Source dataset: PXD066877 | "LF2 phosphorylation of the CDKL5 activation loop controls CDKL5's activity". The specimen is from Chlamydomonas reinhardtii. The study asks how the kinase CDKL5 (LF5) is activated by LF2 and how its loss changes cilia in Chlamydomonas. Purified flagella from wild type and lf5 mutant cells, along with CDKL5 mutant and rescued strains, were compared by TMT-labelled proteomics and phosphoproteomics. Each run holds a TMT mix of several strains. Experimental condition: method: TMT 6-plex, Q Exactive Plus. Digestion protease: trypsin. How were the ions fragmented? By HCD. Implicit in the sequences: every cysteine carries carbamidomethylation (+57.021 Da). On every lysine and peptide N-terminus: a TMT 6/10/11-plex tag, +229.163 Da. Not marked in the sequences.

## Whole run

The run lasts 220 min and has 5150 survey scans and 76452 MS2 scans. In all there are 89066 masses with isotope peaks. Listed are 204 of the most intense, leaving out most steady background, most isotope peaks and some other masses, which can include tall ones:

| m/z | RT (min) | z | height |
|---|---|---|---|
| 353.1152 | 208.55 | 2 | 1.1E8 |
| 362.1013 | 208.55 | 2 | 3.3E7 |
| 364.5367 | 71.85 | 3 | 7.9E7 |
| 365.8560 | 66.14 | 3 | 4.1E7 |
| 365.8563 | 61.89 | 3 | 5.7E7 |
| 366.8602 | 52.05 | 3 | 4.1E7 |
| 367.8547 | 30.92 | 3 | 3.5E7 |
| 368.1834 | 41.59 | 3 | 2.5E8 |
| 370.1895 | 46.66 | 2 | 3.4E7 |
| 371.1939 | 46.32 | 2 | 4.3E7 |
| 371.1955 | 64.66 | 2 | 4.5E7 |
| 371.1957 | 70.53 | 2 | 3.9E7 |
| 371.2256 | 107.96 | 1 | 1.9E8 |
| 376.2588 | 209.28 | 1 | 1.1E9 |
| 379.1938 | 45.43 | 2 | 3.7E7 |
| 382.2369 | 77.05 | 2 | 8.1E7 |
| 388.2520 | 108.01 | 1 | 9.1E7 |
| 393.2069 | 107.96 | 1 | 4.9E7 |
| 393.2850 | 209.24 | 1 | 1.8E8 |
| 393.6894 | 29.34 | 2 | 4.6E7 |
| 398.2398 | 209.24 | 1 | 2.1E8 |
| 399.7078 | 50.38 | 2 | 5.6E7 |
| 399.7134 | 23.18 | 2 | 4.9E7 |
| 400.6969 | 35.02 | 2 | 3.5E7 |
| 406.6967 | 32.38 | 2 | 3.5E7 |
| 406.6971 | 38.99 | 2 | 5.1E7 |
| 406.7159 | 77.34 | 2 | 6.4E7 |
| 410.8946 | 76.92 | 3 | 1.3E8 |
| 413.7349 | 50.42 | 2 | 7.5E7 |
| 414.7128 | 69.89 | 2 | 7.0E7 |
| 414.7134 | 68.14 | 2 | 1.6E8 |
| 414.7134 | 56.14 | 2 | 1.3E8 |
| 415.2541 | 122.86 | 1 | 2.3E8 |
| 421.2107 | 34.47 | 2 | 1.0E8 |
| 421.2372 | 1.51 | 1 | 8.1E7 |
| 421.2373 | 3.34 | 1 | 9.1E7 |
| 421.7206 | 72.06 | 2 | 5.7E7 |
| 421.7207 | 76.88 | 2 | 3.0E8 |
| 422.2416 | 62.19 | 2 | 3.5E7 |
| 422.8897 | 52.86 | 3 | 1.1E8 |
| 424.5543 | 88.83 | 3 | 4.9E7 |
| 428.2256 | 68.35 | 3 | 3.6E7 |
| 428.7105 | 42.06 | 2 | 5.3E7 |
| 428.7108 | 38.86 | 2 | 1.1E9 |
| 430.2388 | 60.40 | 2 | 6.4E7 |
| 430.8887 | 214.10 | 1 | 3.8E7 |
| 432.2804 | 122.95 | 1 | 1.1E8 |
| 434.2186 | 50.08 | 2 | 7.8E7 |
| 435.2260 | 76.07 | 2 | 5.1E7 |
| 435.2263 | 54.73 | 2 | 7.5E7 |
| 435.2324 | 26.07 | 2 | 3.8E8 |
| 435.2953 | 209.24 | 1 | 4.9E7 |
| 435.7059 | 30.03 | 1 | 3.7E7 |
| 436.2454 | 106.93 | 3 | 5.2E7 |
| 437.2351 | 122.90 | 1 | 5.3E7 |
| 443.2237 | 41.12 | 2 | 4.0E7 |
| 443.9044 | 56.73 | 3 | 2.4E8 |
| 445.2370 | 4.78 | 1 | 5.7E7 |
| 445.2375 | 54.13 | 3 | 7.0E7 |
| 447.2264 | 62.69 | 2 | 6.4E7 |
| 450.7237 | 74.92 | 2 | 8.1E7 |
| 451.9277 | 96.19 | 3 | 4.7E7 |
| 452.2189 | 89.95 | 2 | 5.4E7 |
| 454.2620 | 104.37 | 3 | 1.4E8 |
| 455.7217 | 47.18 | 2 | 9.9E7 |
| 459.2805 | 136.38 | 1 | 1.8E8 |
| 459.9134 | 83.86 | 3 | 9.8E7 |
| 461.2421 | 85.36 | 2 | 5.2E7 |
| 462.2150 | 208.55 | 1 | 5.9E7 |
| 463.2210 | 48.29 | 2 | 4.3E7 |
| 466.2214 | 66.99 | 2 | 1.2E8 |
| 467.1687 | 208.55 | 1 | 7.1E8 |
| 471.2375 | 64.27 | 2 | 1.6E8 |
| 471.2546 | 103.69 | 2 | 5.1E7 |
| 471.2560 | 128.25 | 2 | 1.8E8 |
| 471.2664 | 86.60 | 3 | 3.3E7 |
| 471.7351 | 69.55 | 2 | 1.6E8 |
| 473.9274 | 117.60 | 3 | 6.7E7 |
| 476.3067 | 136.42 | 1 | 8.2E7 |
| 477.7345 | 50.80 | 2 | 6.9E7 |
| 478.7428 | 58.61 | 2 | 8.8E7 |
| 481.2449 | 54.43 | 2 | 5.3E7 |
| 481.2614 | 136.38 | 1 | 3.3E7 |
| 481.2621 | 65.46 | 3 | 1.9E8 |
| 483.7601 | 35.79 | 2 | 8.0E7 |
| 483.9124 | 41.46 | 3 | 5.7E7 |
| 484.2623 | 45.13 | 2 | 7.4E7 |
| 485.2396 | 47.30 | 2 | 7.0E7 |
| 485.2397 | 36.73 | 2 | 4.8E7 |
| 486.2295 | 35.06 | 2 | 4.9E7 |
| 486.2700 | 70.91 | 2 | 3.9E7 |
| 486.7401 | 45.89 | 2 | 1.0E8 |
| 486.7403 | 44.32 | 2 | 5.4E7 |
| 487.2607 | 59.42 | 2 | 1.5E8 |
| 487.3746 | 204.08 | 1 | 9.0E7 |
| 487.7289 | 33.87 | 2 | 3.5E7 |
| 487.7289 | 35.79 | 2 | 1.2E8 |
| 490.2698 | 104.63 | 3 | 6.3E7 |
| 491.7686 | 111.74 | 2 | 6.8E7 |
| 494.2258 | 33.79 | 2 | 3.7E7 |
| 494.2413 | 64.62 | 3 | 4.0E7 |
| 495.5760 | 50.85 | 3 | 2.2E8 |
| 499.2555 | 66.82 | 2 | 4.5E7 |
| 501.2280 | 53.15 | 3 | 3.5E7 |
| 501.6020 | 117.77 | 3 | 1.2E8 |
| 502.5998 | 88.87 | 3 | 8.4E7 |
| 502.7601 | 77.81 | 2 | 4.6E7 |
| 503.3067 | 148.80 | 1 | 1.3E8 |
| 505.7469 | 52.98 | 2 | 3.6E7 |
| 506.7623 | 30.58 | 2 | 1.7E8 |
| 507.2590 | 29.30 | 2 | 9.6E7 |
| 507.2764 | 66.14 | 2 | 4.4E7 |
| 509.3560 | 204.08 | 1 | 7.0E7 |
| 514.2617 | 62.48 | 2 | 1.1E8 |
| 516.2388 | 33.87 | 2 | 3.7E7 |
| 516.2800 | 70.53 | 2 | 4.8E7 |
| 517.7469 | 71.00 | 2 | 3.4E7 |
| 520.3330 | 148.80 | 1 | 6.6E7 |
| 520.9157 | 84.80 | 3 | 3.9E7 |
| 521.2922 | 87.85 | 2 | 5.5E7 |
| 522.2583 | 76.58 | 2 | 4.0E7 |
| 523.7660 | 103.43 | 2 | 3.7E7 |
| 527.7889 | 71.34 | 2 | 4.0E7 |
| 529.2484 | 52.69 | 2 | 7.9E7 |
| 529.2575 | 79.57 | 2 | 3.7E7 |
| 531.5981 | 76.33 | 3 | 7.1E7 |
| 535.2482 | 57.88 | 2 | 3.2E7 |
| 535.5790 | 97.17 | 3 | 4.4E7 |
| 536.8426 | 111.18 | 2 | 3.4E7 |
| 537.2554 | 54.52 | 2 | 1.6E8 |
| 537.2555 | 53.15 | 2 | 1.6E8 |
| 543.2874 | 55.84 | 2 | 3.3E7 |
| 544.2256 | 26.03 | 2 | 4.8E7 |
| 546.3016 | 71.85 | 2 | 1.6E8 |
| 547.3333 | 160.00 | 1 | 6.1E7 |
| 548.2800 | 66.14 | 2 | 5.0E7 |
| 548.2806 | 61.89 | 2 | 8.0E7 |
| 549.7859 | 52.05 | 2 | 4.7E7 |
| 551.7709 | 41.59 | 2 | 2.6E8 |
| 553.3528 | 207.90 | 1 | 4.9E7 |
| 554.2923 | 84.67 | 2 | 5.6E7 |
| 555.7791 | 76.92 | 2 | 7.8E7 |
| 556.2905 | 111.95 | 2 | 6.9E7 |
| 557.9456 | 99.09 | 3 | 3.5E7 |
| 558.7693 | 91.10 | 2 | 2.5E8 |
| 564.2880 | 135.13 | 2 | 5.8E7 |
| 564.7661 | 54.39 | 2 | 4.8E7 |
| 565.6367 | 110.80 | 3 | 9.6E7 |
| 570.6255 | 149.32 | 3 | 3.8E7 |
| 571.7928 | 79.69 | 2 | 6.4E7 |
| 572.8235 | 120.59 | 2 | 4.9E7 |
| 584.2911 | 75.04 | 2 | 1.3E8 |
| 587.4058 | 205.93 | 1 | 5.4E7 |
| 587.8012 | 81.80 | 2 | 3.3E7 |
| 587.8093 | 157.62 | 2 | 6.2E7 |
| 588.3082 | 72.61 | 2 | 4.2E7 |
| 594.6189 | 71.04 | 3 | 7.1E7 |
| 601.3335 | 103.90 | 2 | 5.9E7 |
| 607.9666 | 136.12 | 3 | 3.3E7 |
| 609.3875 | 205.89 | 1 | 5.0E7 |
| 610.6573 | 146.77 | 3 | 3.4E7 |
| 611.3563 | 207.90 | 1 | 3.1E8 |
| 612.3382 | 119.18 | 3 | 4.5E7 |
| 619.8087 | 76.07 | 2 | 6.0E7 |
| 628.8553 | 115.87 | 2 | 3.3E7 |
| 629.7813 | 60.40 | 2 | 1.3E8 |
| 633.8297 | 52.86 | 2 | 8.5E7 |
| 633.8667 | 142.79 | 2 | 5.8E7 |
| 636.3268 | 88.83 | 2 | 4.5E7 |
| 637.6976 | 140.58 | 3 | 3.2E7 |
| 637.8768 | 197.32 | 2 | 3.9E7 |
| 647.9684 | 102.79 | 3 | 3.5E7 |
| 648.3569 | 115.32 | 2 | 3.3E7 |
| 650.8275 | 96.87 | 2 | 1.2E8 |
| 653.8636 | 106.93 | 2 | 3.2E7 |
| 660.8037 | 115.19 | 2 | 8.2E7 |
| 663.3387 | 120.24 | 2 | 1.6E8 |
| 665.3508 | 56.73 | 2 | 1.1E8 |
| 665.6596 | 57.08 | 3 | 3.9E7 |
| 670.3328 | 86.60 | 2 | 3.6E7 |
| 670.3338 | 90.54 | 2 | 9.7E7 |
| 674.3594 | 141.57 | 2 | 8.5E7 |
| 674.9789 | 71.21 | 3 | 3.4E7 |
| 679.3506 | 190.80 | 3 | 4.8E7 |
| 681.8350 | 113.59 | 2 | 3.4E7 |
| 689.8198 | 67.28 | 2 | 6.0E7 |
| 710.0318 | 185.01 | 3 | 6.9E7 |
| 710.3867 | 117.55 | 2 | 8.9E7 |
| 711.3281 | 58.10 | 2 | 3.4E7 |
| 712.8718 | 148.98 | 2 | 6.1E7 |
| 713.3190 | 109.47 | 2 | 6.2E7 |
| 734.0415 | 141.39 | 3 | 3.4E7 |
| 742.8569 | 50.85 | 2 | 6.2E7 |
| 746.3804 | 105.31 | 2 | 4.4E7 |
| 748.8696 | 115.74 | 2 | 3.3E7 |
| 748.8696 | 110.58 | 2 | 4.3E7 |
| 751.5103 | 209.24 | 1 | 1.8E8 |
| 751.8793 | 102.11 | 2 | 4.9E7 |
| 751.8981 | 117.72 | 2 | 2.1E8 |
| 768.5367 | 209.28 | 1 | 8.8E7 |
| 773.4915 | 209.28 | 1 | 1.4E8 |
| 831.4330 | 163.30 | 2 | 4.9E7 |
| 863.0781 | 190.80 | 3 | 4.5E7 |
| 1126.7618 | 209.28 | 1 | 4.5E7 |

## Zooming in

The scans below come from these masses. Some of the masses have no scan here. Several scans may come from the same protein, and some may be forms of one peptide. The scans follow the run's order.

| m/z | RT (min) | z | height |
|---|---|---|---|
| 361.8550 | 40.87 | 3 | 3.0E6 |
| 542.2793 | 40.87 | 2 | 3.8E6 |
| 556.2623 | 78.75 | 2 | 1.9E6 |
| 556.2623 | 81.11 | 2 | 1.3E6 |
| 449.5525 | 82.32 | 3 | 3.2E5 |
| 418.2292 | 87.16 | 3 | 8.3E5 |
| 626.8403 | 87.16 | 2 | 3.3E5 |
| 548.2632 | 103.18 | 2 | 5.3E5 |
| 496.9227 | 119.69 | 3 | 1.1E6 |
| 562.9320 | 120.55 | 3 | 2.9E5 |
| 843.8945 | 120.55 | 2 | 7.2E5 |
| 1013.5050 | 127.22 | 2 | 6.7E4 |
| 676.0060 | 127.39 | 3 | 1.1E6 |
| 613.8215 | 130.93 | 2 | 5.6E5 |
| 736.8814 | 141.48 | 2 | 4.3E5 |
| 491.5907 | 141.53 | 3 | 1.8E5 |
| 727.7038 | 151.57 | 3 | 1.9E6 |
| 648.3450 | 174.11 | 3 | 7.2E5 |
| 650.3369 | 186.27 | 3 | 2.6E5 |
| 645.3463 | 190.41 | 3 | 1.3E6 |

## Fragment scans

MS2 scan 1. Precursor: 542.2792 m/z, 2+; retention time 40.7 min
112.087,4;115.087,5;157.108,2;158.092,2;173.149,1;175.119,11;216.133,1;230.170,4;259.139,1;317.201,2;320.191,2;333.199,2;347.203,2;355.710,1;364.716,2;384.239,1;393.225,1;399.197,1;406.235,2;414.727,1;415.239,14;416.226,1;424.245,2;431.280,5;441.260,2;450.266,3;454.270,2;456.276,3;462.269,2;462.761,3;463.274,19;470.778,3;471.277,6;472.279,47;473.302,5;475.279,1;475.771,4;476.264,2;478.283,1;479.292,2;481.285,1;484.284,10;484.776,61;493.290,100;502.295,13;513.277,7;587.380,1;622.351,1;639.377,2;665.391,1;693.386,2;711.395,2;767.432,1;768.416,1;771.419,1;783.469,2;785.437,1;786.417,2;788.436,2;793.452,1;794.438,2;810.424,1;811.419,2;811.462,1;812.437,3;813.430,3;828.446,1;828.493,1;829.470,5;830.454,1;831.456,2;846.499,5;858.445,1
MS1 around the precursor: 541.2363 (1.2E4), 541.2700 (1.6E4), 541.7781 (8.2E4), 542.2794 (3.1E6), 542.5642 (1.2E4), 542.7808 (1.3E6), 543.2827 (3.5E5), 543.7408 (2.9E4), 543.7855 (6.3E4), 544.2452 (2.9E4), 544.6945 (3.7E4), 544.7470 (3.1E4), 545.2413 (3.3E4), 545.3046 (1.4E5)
Proposed peptides:
1. SRPS(ph)ATR (high)
Peak labels:
y1 +R 175.119
y3 +AT 347.203
b1 +S 317.201
b2 +R 473.302
y1-H2O 157.108
y1-NH3 158.092
y2-NH3 259.139
y4-H3PO4 416.226
y5-H3PO4 513.277
b2-NH3 456.276
b4-H3PO4 639.377
b4-H3PO4^2+ 320.191
b5-H3PO4^2+ 355.710
b6-H3PO4 811.462
b6-H3PO4^2+ 406.235
parent-H3PO4^2+ 493.290
imm. R-NH3 112.087
tag ion 230.170

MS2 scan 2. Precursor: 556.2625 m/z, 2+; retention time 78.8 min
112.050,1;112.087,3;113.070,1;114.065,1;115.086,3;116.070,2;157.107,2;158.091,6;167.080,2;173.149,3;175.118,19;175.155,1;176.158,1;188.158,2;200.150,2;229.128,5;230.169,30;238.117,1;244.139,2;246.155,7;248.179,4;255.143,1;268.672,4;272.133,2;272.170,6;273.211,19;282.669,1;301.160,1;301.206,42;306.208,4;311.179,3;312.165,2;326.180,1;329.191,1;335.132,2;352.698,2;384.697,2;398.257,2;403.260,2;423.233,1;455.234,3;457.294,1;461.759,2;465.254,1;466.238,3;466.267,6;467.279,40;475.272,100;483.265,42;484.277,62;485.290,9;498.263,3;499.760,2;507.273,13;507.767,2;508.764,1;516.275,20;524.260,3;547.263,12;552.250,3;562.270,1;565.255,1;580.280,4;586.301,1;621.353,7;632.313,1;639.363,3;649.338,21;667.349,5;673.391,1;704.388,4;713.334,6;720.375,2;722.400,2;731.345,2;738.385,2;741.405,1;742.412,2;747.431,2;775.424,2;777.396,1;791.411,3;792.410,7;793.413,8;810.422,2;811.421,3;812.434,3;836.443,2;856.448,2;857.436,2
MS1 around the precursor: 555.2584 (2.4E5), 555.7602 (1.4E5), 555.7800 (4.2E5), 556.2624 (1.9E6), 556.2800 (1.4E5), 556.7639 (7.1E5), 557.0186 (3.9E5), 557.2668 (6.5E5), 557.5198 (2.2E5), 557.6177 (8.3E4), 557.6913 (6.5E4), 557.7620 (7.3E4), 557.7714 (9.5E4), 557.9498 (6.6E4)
Proposed peptides:
1. APS(ph)PGM(ox)AR (very high)
Peak labels:
y1 +R 175.118
y2 +A 246.155
y5 +PGM(ox) 547.263
b1 +A 301.206
b2 +P 398.257
b3 +S(ph) 565.255
y1-H2O 157.107
y1-NH3 158.091
y2-NH3 229.128
y3-CH4SO 329.191
y5-CH4SO 483.265
y7-H3PO4 713.334
b3-H3PO4 467.279
b5-H3PO4 621.353
a1 273.211
parent-H3PO4^2+ 507.273
parent-CH4SO^2+ 524.260
imm. R-NH3 112.087
tag ion 230.169

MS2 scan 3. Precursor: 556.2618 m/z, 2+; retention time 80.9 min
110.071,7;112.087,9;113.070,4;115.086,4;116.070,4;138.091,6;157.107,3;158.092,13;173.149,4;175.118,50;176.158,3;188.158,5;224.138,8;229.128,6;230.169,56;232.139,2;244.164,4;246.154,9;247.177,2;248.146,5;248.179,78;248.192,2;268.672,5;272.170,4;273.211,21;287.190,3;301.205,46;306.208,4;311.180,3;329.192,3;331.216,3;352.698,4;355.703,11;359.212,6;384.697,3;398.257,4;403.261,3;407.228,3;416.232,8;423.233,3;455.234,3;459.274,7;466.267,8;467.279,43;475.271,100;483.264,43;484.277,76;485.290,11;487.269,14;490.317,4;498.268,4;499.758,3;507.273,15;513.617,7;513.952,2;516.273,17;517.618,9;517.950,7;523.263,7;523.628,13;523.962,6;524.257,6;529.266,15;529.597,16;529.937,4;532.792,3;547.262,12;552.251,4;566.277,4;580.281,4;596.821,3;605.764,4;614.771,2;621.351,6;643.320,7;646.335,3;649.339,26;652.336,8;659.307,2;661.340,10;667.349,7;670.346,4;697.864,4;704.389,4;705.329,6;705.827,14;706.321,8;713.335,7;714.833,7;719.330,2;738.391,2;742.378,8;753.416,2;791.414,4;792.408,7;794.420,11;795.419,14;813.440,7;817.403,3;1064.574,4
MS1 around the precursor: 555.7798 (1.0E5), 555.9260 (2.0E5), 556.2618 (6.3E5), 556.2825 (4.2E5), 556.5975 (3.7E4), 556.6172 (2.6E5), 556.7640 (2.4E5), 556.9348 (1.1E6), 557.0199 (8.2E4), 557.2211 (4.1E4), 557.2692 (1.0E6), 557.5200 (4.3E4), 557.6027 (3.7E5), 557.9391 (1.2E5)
Same precursor as scan 2, but 2 min later. The peaks in common include that scan's b1, b2, y1, y2 and y5.
Proposed peptides:
1. APS(ph)PGM(ox)AR (very high)
Peak labels:
y1 +R 175.118
y2 +A 246.154
y5 +PGM(ox) 547.262
b1 +A 301.205
b2 +P 398.257
b5 +S(ph)PG 719.330
y1-H2O 157.107
y1-NH3 158.092
y2-NH3 229.128
y3-CH4SO 329.192
y5-CH4SO 483.264
y7-H3PO4 713.335
b3-H3PO4 467.279
b5-H3PO4 621.351
a1 273.211
parent-H3PO4^2+ 507.273
parent-CH4SO^2+ 524.257
imm. R-NH3 112.087
tag ion 230.169

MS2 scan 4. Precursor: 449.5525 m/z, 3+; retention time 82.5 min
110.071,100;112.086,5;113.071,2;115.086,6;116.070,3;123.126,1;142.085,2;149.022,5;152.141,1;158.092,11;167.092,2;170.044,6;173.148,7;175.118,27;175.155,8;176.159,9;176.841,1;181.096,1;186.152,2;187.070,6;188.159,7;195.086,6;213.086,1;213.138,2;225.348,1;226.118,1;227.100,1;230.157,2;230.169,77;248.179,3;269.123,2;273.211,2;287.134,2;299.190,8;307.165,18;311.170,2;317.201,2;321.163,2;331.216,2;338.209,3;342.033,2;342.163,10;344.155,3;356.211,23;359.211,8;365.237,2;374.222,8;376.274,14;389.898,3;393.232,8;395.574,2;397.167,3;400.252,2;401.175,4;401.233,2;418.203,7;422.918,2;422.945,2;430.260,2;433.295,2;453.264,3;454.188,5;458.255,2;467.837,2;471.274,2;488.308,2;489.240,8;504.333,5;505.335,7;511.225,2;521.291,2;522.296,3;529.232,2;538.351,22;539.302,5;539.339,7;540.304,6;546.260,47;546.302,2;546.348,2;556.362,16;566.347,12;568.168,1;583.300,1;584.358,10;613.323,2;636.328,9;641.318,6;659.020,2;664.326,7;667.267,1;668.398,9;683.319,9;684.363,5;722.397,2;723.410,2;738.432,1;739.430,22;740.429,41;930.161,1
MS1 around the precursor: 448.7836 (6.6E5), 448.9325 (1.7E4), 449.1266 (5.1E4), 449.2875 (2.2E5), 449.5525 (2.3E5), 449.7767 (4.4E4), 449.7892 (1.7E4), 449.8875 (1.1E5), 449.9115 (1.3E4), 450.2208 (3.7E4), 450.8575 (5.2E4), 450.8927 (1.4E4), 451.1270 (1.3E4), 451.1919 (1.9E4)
Proposed peptides:
1. S(ph)GPLHGAGGER (very high)
Peak labels:
y1 +R 175.118
y3^2+ +GE 181.096
y4 +G 418.203
y5 +A 489.240
y6 +G 546.260
y7 +H 683.319
y7^2+ 342.163
b1 +S(ph) 397.167
b2 +G 454.188
b4 +PL 664.326
y1-NH3 158.092
y2-NH3 287.134
y3-NH3 344.155
y4-NH3 401.175
y6-NH3 529.232
b2-H3PO4 356.211
b3-H3PO4 453.264
b4-H3PO4 566.347
a4 636.328
imm. H 110.071
imm. R-NH3 112.086
tag ion 230.169

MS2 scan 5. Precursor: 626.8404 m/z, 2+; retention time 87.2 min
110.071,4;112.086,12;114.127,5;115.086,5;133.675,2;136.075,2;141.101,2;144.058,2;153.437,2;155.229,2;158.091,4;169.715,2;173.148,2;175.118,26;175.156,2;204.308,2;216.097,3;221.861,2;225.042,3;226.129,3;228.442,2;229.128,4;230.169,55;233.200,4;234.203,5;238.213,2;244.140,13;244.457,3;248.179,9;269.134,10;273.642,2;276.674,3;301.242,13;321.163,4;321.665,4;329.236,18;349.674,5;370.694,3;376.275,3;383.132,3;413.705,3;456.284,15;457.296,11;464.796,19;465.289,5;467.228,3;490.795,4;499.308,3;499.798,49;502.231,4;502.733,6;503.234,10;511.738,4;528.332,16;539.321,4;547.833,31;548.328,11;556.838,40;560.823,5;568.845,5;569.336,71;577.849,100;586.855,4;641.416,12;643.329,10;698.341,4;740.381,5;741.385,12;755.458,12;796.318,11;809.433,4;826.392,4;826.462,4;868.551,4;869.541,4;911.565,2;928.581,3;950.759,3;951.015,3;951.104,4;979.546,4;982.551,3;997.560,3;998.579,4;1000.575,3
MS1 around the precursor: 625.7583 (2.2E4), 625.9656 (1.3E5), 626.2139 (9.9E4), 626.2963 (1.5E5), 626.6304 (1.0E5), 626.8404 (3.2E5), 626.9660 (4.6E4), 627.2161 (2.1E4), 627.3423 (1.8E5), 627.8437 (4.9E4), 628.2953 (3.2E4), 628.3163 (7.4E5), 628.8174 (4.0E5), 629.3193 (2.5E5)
Proposed peptides:
1. VQALNRS(ph)R (very high)
Peak labels:
y1 +R 175.118
b1 +V 329.236
b2 +Q 457.296
b3 +A 528.332
b4 +L 641.416
b5 +N 755.458
b6 +R 911.565
b6^2+ 456.284
y1-NH3 158.091
y2-H3PO4 244.140
y7-H3PO4 826.462
b7-H3PO4^2+ 490.795
a1 301.242
parent-H3PO4^2+ 577.849
imm. R-NH3 112.086
tag ion 230.169

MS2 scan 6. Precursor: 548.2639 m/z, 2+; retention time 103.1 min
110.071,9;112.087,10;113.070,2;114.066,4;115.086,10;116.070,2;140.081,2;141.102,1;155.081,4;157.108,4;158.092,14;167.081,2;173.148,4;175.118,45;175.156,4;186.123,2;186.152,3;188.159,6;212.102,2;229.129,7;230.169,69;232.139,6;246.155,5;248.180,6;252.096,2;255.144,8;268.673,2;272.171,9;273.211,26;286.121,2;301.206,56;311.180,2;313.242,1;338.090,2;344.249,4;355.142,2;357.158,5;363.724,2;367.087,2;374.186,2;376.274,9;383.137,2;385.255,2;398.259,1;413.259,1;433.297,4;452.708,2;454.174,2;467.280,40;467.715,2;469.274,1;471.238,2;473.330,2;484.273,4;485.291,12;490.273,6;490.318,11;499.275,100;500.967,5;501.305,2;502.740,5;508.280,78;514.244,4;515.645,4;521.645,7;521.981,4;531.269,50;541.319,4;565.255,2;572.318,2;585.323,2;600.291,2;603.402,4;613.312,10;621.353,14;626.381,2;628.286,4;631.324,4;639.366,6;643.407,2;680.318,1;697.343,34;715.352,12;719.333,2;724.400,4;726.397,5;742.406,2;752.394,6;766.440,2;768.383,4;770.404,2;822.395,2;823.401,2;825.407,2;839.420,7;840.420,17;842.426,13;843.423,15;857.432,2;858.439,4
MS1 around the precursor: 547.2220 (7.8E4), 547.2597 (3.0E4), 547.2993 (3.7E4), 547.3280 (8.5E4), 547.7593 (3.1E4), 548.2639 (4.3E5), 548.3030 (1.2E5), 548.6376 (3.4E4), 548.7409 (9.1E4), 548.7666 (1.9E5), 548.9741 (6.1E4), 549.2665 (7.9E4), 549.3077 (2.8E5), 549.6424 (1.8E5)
Against scan 3, the neutral mass is about 16.00 Da lighter. The peaks in common include scan 3's b1, b2, b5, y1 and y2. Shifted by that mass: scan 3's y5 to 531.269.
Proposed peptides:
1. APS(ph)PGMAR (very high)
Peak labels:
y1 +R 175.118
y2 +A 246.155
y5 +PGM 531.269
b1 +A 301.206
b2 +P 398.259
b3 +S(ph) 565.255
b5 +PG 719.333
y1-H2O 157.108
y1-NH3 158.092
y2-NH3 229.129
y5-NH3 514.244
y6-H3PO4 600.291
y7-H3PO4 697.343
b3-H3PO4 467.280
b5-H3PO4 621.353
b6-H3PO4 752.394
a1 273.211
parent-H3PO4^2+ 499.275
int PG 155.081
int PGM 286.121
int PGMA 357.158
imm. R-NH3 112.087
tag ion 230.169

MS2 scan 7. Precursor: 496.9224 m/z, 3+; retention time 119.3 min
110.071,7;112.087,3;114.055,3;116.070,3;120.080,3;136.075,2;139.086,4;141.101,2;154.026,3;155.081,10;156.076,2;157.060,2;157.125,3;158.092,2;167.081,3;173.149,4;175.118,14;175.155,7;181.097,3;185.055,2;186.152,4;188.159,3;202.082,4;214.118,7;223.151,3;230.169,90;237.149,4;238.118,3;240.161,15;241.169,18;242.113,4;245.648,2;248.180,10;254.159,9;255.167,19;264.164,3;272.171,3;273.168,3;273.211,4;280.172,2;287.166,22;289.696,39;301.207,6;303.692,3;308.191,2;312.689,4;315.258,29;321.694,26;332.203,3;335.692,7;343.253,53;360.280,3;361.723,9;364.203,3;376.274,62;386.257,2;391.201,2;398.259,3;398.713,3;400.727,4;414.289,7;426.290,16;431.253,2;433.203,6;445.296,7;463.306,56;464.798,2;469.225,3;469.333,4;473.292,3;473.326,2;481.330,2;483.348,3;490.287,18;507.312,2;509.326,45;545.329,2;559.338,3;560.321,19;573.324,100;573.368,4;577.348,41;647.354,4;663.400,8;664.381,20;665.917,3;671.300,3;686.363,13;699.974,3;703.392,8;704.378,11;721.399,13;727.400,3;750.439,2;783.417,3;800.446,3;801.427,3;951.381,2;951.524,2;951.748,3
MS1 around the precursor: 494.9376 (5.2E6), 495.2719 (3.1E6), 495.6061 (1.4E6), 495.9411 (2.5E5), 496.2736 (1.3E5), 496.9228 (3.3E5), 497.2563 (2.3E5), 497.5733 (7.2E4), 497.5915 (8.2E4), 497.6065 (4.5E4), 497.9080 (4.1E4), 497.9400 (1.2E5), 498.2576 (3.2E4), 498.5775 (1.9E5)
Proposed peptides:
1. IM(ox)T(ph)PGSNSK (very high)
Peak labels:
y1 +K 376.274
y2 +S 463.306
y3 +N 577.348
y4 +S 664.381
y5 +G 721.399
b1 +I 343.253
b2 +M(ox) 490.287
b3 +T(ph) 671.300
y2-H2O 445.296
y2-H2O^2+ 223.151
y3-H2O 559.338
y3-NH3 560.321
y3-H2O^2+ 280.172
y4-NH3 647.354
y5-H2O 703.392
y5-NH3 704.378
y6-H2O 800.446
y6-NH3 801.427
y6-H2O^2+ 400.727
b2-CH4SO 426.290
b3-H3PO4 573.324
b5-H3PO4 727.400
a1 315.258
int PG 155.081
int SN 202.082
int PGS 242.113
tag ion 230.169

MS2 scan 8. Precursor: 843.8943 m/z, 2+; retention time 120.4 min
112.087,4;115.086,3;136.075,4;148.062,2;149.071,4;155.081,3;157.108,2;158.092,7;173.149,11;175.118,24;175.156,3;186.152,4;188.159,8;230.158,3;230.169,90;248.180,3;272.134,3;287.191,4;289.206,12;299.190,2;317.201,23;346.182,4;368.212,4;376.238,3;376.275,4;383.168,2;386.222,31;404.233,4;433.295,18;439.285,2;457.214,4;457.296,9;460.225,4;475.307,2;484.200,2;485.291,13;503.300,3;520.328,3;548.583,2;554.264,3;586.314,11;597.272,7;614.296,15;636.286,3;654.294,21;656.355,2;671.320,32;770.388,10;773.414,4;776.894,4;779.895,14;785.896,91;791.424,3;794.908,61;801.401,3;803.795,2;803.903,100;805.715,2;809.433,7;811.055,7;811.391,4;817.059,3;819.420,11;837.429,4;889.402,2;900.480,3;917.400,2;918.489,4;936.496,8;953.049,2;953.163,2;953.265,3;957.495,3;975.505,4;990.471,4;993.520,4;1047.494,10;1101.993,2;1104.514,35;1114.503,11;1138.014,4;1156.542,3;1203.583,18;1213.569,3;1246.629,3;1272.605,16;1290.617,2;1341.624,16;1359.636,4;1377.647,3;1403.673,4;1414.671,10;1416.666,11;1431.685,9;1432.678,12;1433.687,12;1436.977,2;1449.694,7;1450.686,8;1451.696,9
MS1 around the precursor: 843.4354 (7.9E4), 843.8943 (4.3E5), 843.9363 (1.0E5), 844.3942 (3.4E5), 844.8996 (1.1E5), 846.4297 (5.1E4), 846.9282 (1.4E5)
Proposed peptides:
1. SS(ph)VGGGYVGPGGGGGGR (high)
Peak labels:
y1 +R 175.118
y4 +GGG 346.182
y6 +GG 460.225
y8 +PG 614.296
y9 +G 671.320
y10 +V 770.388
y12 +GY 990.471
y13 +G 1047.494
y14 +G 1104.514
y15 +V 1203.583
b1 +S 317.201
b2 +S(ph) 484.200
b7 917.400
y1-H2O 157.108
y1-NH3 158.092
y3-NH3 272.134
y8-NH3 597.272
y9-NH3 654.294
y16-H3PO4 1272.605
b2-H3PO4 386.222
b3-H3PO4 485.291
b6-H3PO4 656.355
b7-H3PO4 819.420
b8-H3PO4 918.489
b9-H3PO4 975.505
a1 289.206
a7 889.402
parent-H3PO4^2+ 794.908
int PGGGGG 383.168
imm. R-NH3 112.087
imm. Y 136.075
tag ion 230.169

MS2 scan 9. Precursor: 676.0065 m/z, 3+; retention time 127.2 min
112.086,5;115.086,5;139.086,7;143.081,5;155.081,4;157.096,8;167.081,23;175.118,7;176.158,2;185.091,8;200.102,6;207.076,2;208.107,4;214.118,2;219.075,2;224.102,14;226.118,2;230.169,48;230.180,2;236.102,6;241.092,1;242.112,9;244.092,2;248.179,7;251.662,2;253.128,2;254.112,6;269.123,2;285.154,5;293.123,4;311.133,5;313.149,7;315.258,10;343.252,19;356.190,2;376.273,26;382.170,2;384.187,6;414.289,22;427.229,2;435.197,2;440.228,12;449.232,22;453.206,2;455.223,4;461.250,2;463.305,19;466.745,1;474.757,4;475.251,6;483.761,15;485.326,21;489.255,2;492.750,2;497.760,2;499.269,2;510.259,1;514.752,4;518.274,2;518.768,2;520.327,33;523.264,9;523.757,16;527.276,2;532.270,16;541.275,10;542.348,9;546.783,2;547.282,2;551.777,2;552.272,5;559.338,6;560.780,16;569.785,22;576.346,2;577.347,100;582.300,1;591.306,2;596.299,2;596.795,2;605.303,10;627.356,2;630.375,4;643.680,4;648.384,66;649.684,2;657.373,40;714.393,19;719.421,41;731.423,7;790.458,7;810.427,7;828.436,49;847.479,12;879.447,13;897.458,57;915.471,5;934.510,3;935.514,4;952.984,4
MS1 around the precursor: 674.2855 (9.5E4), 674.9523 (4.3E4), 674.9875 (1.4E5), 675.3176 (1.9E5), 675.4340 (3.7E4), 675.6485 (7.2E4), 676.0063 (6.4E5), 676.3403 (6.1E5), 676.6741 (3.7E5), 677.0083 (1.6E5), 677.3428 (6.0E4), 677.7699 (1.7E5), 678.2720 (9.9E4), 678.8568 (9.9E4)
Proposed peptides:
1. IAAGDGNS(ph)PSGAAAGGSK (very high)
Peak labels:
y1 +K 376.273
y2 +S 463.305
y3 +G 520.327
y4 +G 577.347
y5 +A 648.384
y6 +A 719.421
y7 +A 790.458
y8 +G 847.479
y9 +S 934.510
b1 +I 343.252
b2 +A 414.289
b3 +A 485.326
b4 +G 542.348
b5 +D 657.373
b6 +G 714.393
b7 +N 828.436
y3-H2O^2+ 251.662
y4-H2O 559.338
y5-H2O 630.375
b7-H2O 810.427
b8-H3PO4 897.458
a1 315.258
int AA-CO 115.086
int AA 143.081
int PS-CO 157.096
int PS-H2O 167.081
int PS 185.091
int AAG 200.102
int AAA 214.118
int PSG-H2O 224.102
int PSG 242.112
int AGD 244.092
int PSGA 313.149
int PSGAA 384.187
int PSGAAA 455.223
tag ion 230.169
y9 M+1 935.514

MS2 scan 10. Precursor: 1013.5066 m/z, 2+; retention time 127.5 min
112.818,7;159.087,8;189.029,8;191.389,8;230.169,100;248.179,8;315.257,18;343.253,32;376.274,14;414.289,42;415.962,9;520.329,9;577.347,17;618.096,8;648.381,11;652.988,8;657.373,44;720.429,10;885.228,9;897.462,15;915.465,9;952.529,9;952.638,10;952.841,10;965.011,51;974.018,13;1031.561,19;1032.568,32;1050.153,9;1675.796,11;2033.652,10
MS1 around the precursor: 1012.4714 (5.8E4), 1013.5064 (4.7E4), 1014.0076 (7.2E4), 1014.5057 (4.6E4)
The same neutral mass as scan 9, at another charge and at about the same time. Recurring here: that scan's b1, b2, b5, y1, y3, y4 and y5.
Proposed peptides:
1. IAAGDGNS(ph)PSGAAAGGSK (high)
Peak labels:
y1 +K 376.274
y3 +GS 520.329
y4 +G 577.347
y5 +A 648.381
y10 1031.561
b1 +I 343.253
b2 +A 414.289
b5 +AGD 657.373
b8-H3PO4 897.462
a1 315.257
tag ion 230.169

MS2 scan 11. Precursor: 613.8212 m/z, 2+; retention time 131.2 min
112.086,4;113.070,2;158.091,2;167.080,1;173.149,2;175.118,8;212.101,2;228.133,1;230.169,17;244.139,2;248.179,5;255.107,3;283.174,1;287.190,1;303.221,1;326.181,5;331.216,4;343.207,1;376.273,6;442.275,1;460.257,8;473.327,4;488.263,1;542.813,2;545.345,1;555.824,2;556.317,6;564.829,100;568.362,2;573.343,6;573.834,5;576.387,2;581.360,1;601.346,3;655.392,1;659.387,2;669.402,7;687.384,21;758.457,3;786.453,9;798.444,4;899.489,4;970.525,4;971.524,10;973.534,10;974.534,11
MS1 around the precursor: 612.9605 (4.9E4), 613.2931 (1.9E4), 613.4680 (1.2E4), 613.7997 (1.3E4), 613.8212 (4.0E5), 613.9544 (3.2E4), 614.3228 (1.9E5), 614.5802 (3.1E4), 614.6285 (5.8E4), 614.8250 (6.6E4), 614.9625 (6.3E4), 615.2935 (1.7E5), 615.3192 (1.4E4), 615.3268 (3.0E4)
Proposed peptides:
1. TELNVVS(ph)R (very high)
Peak labels:
y1 +R 175.118
b1 +T 331.216
b2 +E 460.257
b3 +L 573.343
b4 +N 687.384
b5 +V 786.453
y1-NH3 158.091
y2-H3PO4 244.139
y3-H3PO4 343.207
y4-H3PO4 442.275
y5-H3PO4 556.317
y6-H3PO4 669.402
y7-H3PO4 798.444
a1 303.221
a3 545.345
a4 659.387
a5 758.457
parent-H3PO4^2+ 564.829
int LN 228.133
imm. R-NH3 112.086
tag ion 230.169

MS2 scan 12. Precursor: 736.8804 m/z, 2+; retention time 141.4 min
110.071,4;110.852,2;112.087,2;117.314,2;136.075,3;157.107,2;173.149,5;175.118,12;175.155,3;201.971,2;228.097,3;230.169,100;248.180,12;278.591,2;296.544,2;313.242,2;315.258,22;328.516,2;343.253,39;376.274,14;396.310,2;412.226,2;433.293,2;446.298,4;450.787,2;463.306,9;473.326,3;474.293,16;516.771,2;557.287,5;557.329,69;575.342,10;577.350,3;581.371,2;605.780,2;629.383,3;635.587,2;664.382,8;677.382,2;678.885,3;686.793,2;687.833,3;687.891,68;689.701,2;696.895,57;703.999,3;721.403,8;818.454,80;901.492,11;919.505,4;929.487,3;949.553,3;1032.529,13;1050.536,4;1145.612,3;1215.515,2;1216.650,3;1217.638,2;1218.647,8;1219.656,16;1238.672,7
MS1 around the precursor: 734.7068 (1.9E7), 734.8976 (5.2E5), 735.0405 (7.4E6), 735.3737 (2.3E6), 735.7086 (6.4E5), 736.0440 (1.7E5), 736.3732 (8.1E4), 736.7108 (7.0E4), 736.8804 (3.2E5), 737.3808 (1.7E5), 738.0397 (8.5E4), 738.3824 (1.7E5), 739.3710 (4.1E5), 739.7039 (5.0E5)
Compared with scan 7, the neutral mass is about 16.00 Da lighter. Recurring here: scan 7's b1, y1, y2, y3, y4 and y5. Moved by the same mass: scan 7's b2 to 474.293.
Proposed peptides:
1. IMT(ph)PGSNSK (very high)
Peak labels:
y1 +K 376.274
y2 +S 463.306
y3 +N 577.350
y4 +S 664.382
y5 +G 721.403
y6 +P 818.454
b1 +I 343.253
b2 +M 474.293
y7-H3PO4 901.492
y8-H3PO4 1032.529
y8-H3PO4^2+ 516.771
b3-H3PO4 557.329
a1 315.258
a2 446.298
parent-H3PO4^2+ 687.891
tag ion 230.169

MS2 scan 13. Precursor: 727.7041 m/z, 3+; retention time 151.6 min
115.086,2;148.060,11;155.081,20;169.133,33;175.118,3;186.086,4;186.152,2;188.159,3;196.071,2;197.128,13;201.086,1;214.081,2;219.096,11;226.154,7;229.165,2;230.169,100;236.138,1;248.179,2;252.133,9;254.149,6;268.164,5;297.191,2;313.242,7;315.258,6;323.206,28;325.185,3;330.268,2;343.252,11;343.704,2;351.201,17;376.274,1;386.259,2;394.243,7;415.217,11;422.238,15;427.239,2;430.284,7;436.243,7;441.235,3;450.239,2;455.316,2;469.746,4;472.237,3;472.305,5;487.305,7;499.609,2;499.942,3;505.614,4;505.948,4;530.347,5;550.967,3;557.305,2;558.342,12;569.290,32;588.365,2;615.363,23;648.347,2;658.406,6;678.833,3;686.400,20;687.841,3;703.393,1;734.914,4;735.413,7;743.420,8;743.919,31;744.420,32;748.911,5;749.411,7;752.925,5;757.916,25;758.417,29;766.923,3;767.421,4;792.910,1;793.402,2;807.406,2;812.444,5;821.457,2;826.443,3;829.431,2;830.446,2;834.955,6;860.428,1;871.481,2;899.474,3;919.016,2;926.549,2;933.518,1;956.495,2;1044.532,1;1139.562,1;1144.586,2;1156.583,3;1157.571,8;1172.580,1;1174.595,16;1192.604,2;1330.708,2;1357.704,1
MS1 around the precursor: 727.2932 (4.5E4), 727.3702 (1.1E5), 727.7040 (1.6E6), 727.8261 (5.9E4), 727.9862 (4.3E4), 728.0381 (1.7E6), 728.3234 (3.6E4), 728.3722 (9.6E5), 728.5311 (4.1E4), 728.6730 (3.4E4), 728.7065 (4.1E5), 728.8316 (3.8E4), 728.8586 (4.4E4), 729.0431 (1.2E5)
Proposed peptides:
1. LSGAGAGSS(ph)GSNKPGPVAE (low)
2. LSGAGAGS(ph)SGSNKPGPVAE (very low)
3. LSGAGAGSSGS(ph)NKPGPVAE (very low)
Peak labels, taking the likeliest candidate:
y1 +E 148.060
y2 +A 219.096
y4 +PV 415.217
y5 +G 472.237
y6 +P 569.290
y7 +K 926.549
b1 +L 343.252
b2 +S 430.284
b3 +G 487.305
b4 +A 558.342
b5 +G 615.363
b6 +A 686.400
b7 +G 743.420
b8 +S 830.446
y2-H2O 201.086
b8-H2O 812.444
b9-H3PO4 899.474
b10-H3PO4 956.495
b12-H3PO4 1157.571
b13-H3PO4^2+ 757.916
b15-H3PO4^2+ 834.955
a1 315.258
a4 530.347
a6 658.406
int GAG 186.086
int PGP 252.133
int GPV 254.149
int PVA 268.164
int GPVA 325.185
int PGPV 351.201
int PGPVA 422.238
tag ion 230.169
b13-H3PO4^2+ M+1 758.417

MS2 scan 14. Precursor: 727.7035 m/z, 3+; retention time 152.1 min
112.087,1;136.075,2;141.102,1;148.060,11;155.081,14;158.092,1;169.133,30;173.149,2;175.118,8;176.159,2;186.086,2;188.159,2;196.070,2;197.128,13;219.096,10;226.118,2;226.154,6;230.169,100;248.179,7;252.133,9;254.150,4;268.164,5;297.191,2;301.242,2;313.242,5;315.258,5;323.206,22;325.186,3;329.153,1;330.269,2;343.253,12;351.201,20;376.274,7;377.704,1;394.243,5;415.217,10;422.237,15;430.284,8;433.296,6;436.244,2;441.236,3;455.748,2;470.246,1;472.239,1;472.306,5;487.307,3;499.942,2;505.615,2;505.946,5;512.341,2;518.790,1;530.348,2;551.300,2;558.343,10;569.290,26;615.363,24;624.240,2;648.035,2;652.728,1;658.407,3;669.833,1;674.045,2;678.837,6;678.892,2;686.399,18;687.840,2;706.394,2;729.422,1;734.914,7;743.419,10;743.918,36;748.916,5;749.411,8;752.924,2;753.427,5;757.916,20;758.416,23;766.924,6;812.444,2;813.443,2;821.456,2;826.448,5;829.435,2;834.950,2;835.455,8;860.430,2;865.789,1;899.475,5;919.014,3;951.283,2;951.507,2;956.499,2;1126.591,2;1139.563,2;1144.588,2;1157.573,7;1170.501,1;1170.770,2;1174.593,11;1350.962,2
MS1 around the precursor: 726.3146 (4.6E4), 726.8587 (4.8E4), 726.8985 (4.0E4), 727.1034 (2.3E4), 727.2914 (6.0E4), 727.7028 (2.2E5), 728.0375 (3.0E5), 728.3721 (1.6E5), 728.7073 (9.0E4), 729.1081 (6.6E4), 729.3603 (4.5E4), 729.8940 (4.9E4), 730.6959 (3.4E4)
Proposed peptides:
1. LSGAGAGS(ph)SGSNKPGPVAE (low)
2. LSGAGAGSS(ph)GSNKPGPVAE (very low)
3. LSGAGAGSSGS(ph)NKPGPVAE (very low)
Peak labels, taking the likeliest candidate:
y1 +E 148.060
y2 +A 219.096
y4 +PV 415.217
y5 +G 472.239
y6 +P 569.290
b1 +L 343.253
b2 +S 430.284
b3 +G 487.307
b4 +A 558.343
b5 +G 615.363
b6 +A 686.399
b7 +G 743.419
b8-H3PO4 812.444
b9-H3PO4 899.475
b10-H3PO4 956.499
b12-H3PO4 1157.573
b13-H3PO4^2+ 757.916
b15-H3PO4^2+ 834.950
a1 315.258
a4 530.348
a6 658.407
int GAG 186.086
int PGP 252.133
int GPV 254.150
int PVA 268.164
int GPVA 325.186
int PGPV 351.201
int PGPVA 422.237
int KPG 512.341
tag ion 230.169
b13-H3PO4^2+ M+1 758.416

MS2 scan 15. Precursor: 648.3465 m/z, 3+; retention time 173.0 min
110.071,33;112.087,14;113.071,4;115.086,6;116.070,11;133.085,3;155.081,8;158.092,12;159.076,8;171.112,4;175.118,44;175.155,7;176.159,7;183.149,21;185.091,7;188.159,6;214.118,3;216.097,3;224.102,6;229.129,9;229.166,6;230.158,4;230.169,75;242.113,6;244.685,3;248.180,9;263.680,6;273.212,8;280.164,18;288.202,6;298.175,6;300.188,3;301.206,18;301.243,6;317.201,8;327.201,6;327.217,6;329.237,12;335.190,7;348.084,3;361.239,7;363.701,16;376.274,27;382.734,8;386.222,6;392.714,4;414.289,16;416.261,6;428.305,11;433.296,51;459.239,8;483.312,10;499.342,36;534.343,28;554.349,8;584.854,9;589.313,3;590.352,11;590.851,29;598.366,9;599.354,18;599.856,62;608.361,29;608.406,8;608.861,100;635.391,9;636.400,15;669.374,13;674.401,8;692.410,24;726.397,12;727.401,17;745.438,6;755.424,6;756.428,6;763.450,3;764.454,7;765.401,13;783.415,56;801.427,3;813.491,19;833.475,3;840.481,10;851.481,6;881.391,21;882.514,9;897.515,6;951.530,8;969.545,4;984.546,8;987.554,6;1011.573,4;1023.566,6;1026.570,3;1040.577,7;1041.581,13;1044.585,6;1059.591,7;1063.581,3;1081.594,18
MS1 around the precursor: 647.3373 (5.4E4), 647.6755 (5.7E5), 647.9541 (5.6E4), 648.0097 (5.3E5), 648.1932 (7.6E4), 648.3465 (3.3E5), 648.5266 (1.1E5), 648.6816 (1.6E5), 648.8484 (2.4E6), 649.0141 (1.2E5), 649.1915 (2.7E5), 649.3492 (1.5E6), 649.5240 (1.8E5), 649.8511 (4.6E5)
Proposed peptides:
1. VVAHQPSGLEAVAS(ph)LR (moderate)
Peak labels:
y1 +R 175.118
y2 +L 288.202
b1 +V 329.237
b2 +V 428.305
b3 +A 499.342
b4 +H 636.400
b5 +Q 764.454
b5^2+ 382.734
y1-NH3 158.092
y6-H3PO4 598.366
y7-H3PO4 727.401
y9-H3PO4 897.515
y10-H3PO4 984.546
y11-H3PO4 1081.594
b8-H2O 987.554
a1 301.243
a4 608.406
imm. H 110.071
imm. R-NH3 112.087
tag ion 230.169

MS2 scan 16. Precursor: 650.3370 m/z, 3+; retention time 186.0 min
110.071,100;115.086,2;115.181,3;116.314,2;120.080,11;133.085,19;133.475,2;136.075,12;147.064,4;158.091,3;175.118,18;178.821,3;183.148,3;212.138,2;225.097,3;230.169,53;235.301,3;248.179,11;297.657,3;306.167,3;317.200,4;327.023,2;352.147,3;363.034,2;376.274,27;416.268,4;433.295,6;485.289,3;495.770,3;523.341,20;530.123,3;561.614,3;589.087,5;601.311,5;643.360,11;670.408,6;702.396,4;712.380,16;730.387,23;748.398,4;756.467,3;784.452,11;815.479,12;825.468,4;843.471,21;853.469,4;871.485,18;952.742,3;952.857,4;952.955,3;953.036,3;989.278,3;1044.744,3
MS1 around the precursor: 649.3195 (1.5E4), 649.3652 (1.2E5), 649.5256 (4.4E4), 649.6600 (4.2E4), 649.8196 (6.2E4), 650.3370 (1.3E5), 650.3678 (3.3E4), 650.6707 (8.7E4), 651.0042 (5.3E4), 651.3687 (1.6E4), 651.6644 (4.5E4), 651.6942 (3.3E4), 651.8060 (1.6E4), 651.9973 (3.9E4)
Proposed peptides:
1. SVSGTSLHS(ph)NFFK (low)
2. SVS(ph)GTSLHSNFFK (very low)
3. SVSGT(ph)SLHSNFFK (very low)
4. SVSGTS(ph)LHSNFFK (very low)
Peak labels, taking the likeliest candidate:
y1 +K 376.274
y2 +F 523.341
y3 +F 670.408
y4 +N 784.452
b1 +S 317.200
b2 +V 416.268
b6 748.398
y5-H3PO4 853.469
y6-H3PO4^2+ 495.770
b3-H2O 485.289
b5-H2O 643.360
b6-H2O 730.387
b7-H2O 843.471
imm. H 110.071
imm. F 120.080
tag ion 230.169

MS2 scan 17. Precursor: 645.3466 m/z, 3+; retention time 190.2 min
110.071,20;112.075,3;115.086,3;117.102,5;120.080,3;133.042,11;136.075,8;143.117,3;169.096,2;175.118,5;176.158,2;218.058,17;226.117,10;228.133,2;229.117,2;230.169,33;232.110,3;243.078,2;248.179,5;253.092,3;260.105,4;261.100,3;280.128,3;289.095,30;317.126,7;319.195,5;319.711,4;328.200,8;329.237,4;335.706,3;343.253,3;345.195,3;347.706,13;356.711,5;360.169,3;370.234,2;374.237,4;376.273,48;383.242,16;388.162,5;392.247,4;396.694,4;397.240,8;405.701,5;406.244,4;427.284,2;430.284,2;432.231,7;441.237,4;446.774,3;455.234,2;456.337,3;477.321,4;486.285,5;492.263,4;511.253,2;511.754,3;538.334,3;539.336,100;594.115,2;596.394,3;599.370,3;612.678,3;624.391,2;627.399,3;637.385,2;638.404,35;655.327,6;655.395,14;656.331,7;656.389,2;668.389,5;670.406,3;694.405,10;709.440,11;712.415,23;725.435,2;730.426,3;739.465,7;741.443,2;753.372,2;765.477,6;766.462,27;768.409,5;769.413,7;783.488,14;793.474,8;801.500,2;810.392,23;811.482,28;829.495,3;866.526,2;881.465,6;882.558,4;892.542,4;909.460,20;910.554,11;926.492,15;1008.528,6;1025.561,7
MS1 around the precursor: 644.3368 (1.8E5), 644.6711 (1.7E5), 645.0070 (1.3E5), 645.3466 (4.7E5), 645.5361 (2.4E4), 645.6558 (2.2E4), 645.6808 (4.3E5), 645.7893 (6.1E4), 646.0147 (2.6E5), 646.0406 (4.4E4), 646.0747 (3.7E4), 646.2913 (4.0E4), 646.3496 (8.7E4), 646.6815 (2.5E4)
Proposed peptides: not identified

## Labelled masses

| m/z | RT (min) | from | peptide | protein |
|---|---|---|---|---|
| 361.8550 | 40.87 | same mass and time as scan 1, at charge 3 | SRPS(ph)ATR | Cyclic nucleotide-binding domain-containing protein (A0A2K3D6Y9) |
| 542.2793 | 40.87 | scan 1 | SRPS(ph)ATR | Cyclic nucleotide-binding domain-containing protein (A0A2K3D6Y9) |
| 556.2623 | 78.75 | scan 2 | APS(ph)PGM(ox)AR | Cyclic nucleotide-binding domain-containing protein (A0A2K3D6Y9) |
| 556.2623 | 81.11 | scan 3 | APS(ph)PGM(ox)AR | Cyclic nucleotide-binding domain-containing protein (A0A2K3D6Y9) |
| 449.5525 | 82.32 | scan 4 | S(ph)GPLHGAGGER | Cyclic nucleotide-binding domain-containing protein (A0A2K3D6Y9) |
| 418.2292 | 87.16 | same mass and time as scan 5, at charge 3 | VQALNRS(ph)R | Cyclic nucleotide-binding domain-containing protein (A0A2K3D6Y9) |
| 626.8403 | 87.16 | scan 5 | VQALNRS(ph)R | Cyclic nucleotide-binding domain-containing protein (A0A2K3D6Y9) |
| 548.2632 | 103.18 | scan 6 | APS(ph)PGMAR | Cyclic nucleotide-binding domain-containing protein (A0A2K3D6Y9) |
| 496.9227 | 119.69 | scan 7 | IM(ox)T(ph)PGSNSK | Cyclic nucleotide-binding domain-containing protein (A0A2K3D6Y9) |
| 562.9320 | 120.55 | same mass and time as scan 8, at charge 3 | SS(ph)VGGGYVGPGGGGGGR | Cyclic nucleotide-binding domain-containing protein (A0A2K3D6Y9) |
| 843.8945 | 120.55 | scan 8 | SS(ph)VGGGYVGPGGGGGGR | Cyclic nucleotide-binding domain-containing protein (A0A2K3D6Y9) |
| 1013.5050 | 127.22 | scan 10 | IAAGDGNS(ph)PSGAAAGGSK | 1,3-beta-glucan synthase (A0A2K3CZX6) |
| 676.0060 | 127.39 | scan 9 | IAAGDGNS(ph)PSGAAAGGSK | 1,3-beta-glucan synthase (A0A2K3CZX6) |
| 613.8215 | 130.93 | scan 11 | TELNVVS(ph)R | Cyclic nucleotide-binding domain-containing protein (A0A2K3D6Y9) |
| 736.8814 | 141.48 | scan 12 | IMT(ph)PGSNSK | Cyclic nucleotide-binding domain-containing protein (A0A2K3D6Y9) |
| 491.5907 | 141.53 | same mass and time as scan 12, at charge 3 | IMT(ph)PGSNSK | Cyclic nucleotide-binding domain-containing protein (A0A2K3D6Y9) |
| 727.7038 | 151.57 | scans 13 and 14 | LSGAGAGSS(ph)GSNKPGPVAE (site uncertain) | 1,3-beta-glucan synthase (A0A2K3CZX6) |
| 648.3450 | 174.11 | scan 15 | VVAHQPSGLEAVAS(ph)LR (uncertain) | Cyclic nucleotide-binding domain-containing protein (A0A2K3D6Y9), if the peptide is right |
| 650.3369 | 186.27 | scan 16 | SVSGTSLHS(ph)NFFK (site uncertain) | 1,3-beta-glucan synthase (A0A2K3CZX6) |
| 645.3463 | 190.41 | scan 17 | not assigned | - |

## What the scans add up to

- Scans 1, 2, 3, 4, 5, 6, 7, 8, 11 and 12: 7 peptides of Cyclic nucleotide-binding domain-containing protein (CHLRE_12g540050v5, A0A2K3D6Y9). These scans cover residues 34-40, 54-61, 957-973, 1058-1065, 1259-1267, 1806-1816 and 1863-1870 of its 2089 residues. Scan 15 may belong here too.
- Scans 9, 10, 13, 14 and 16: 3 peptides of 1,3-beta-glucan synthase (CHLRE_13g574900v5, A0A2K3CZX6). These scans cover residues 1686-1704, 2016-2028 and 2053-2070 of its 3592 residues.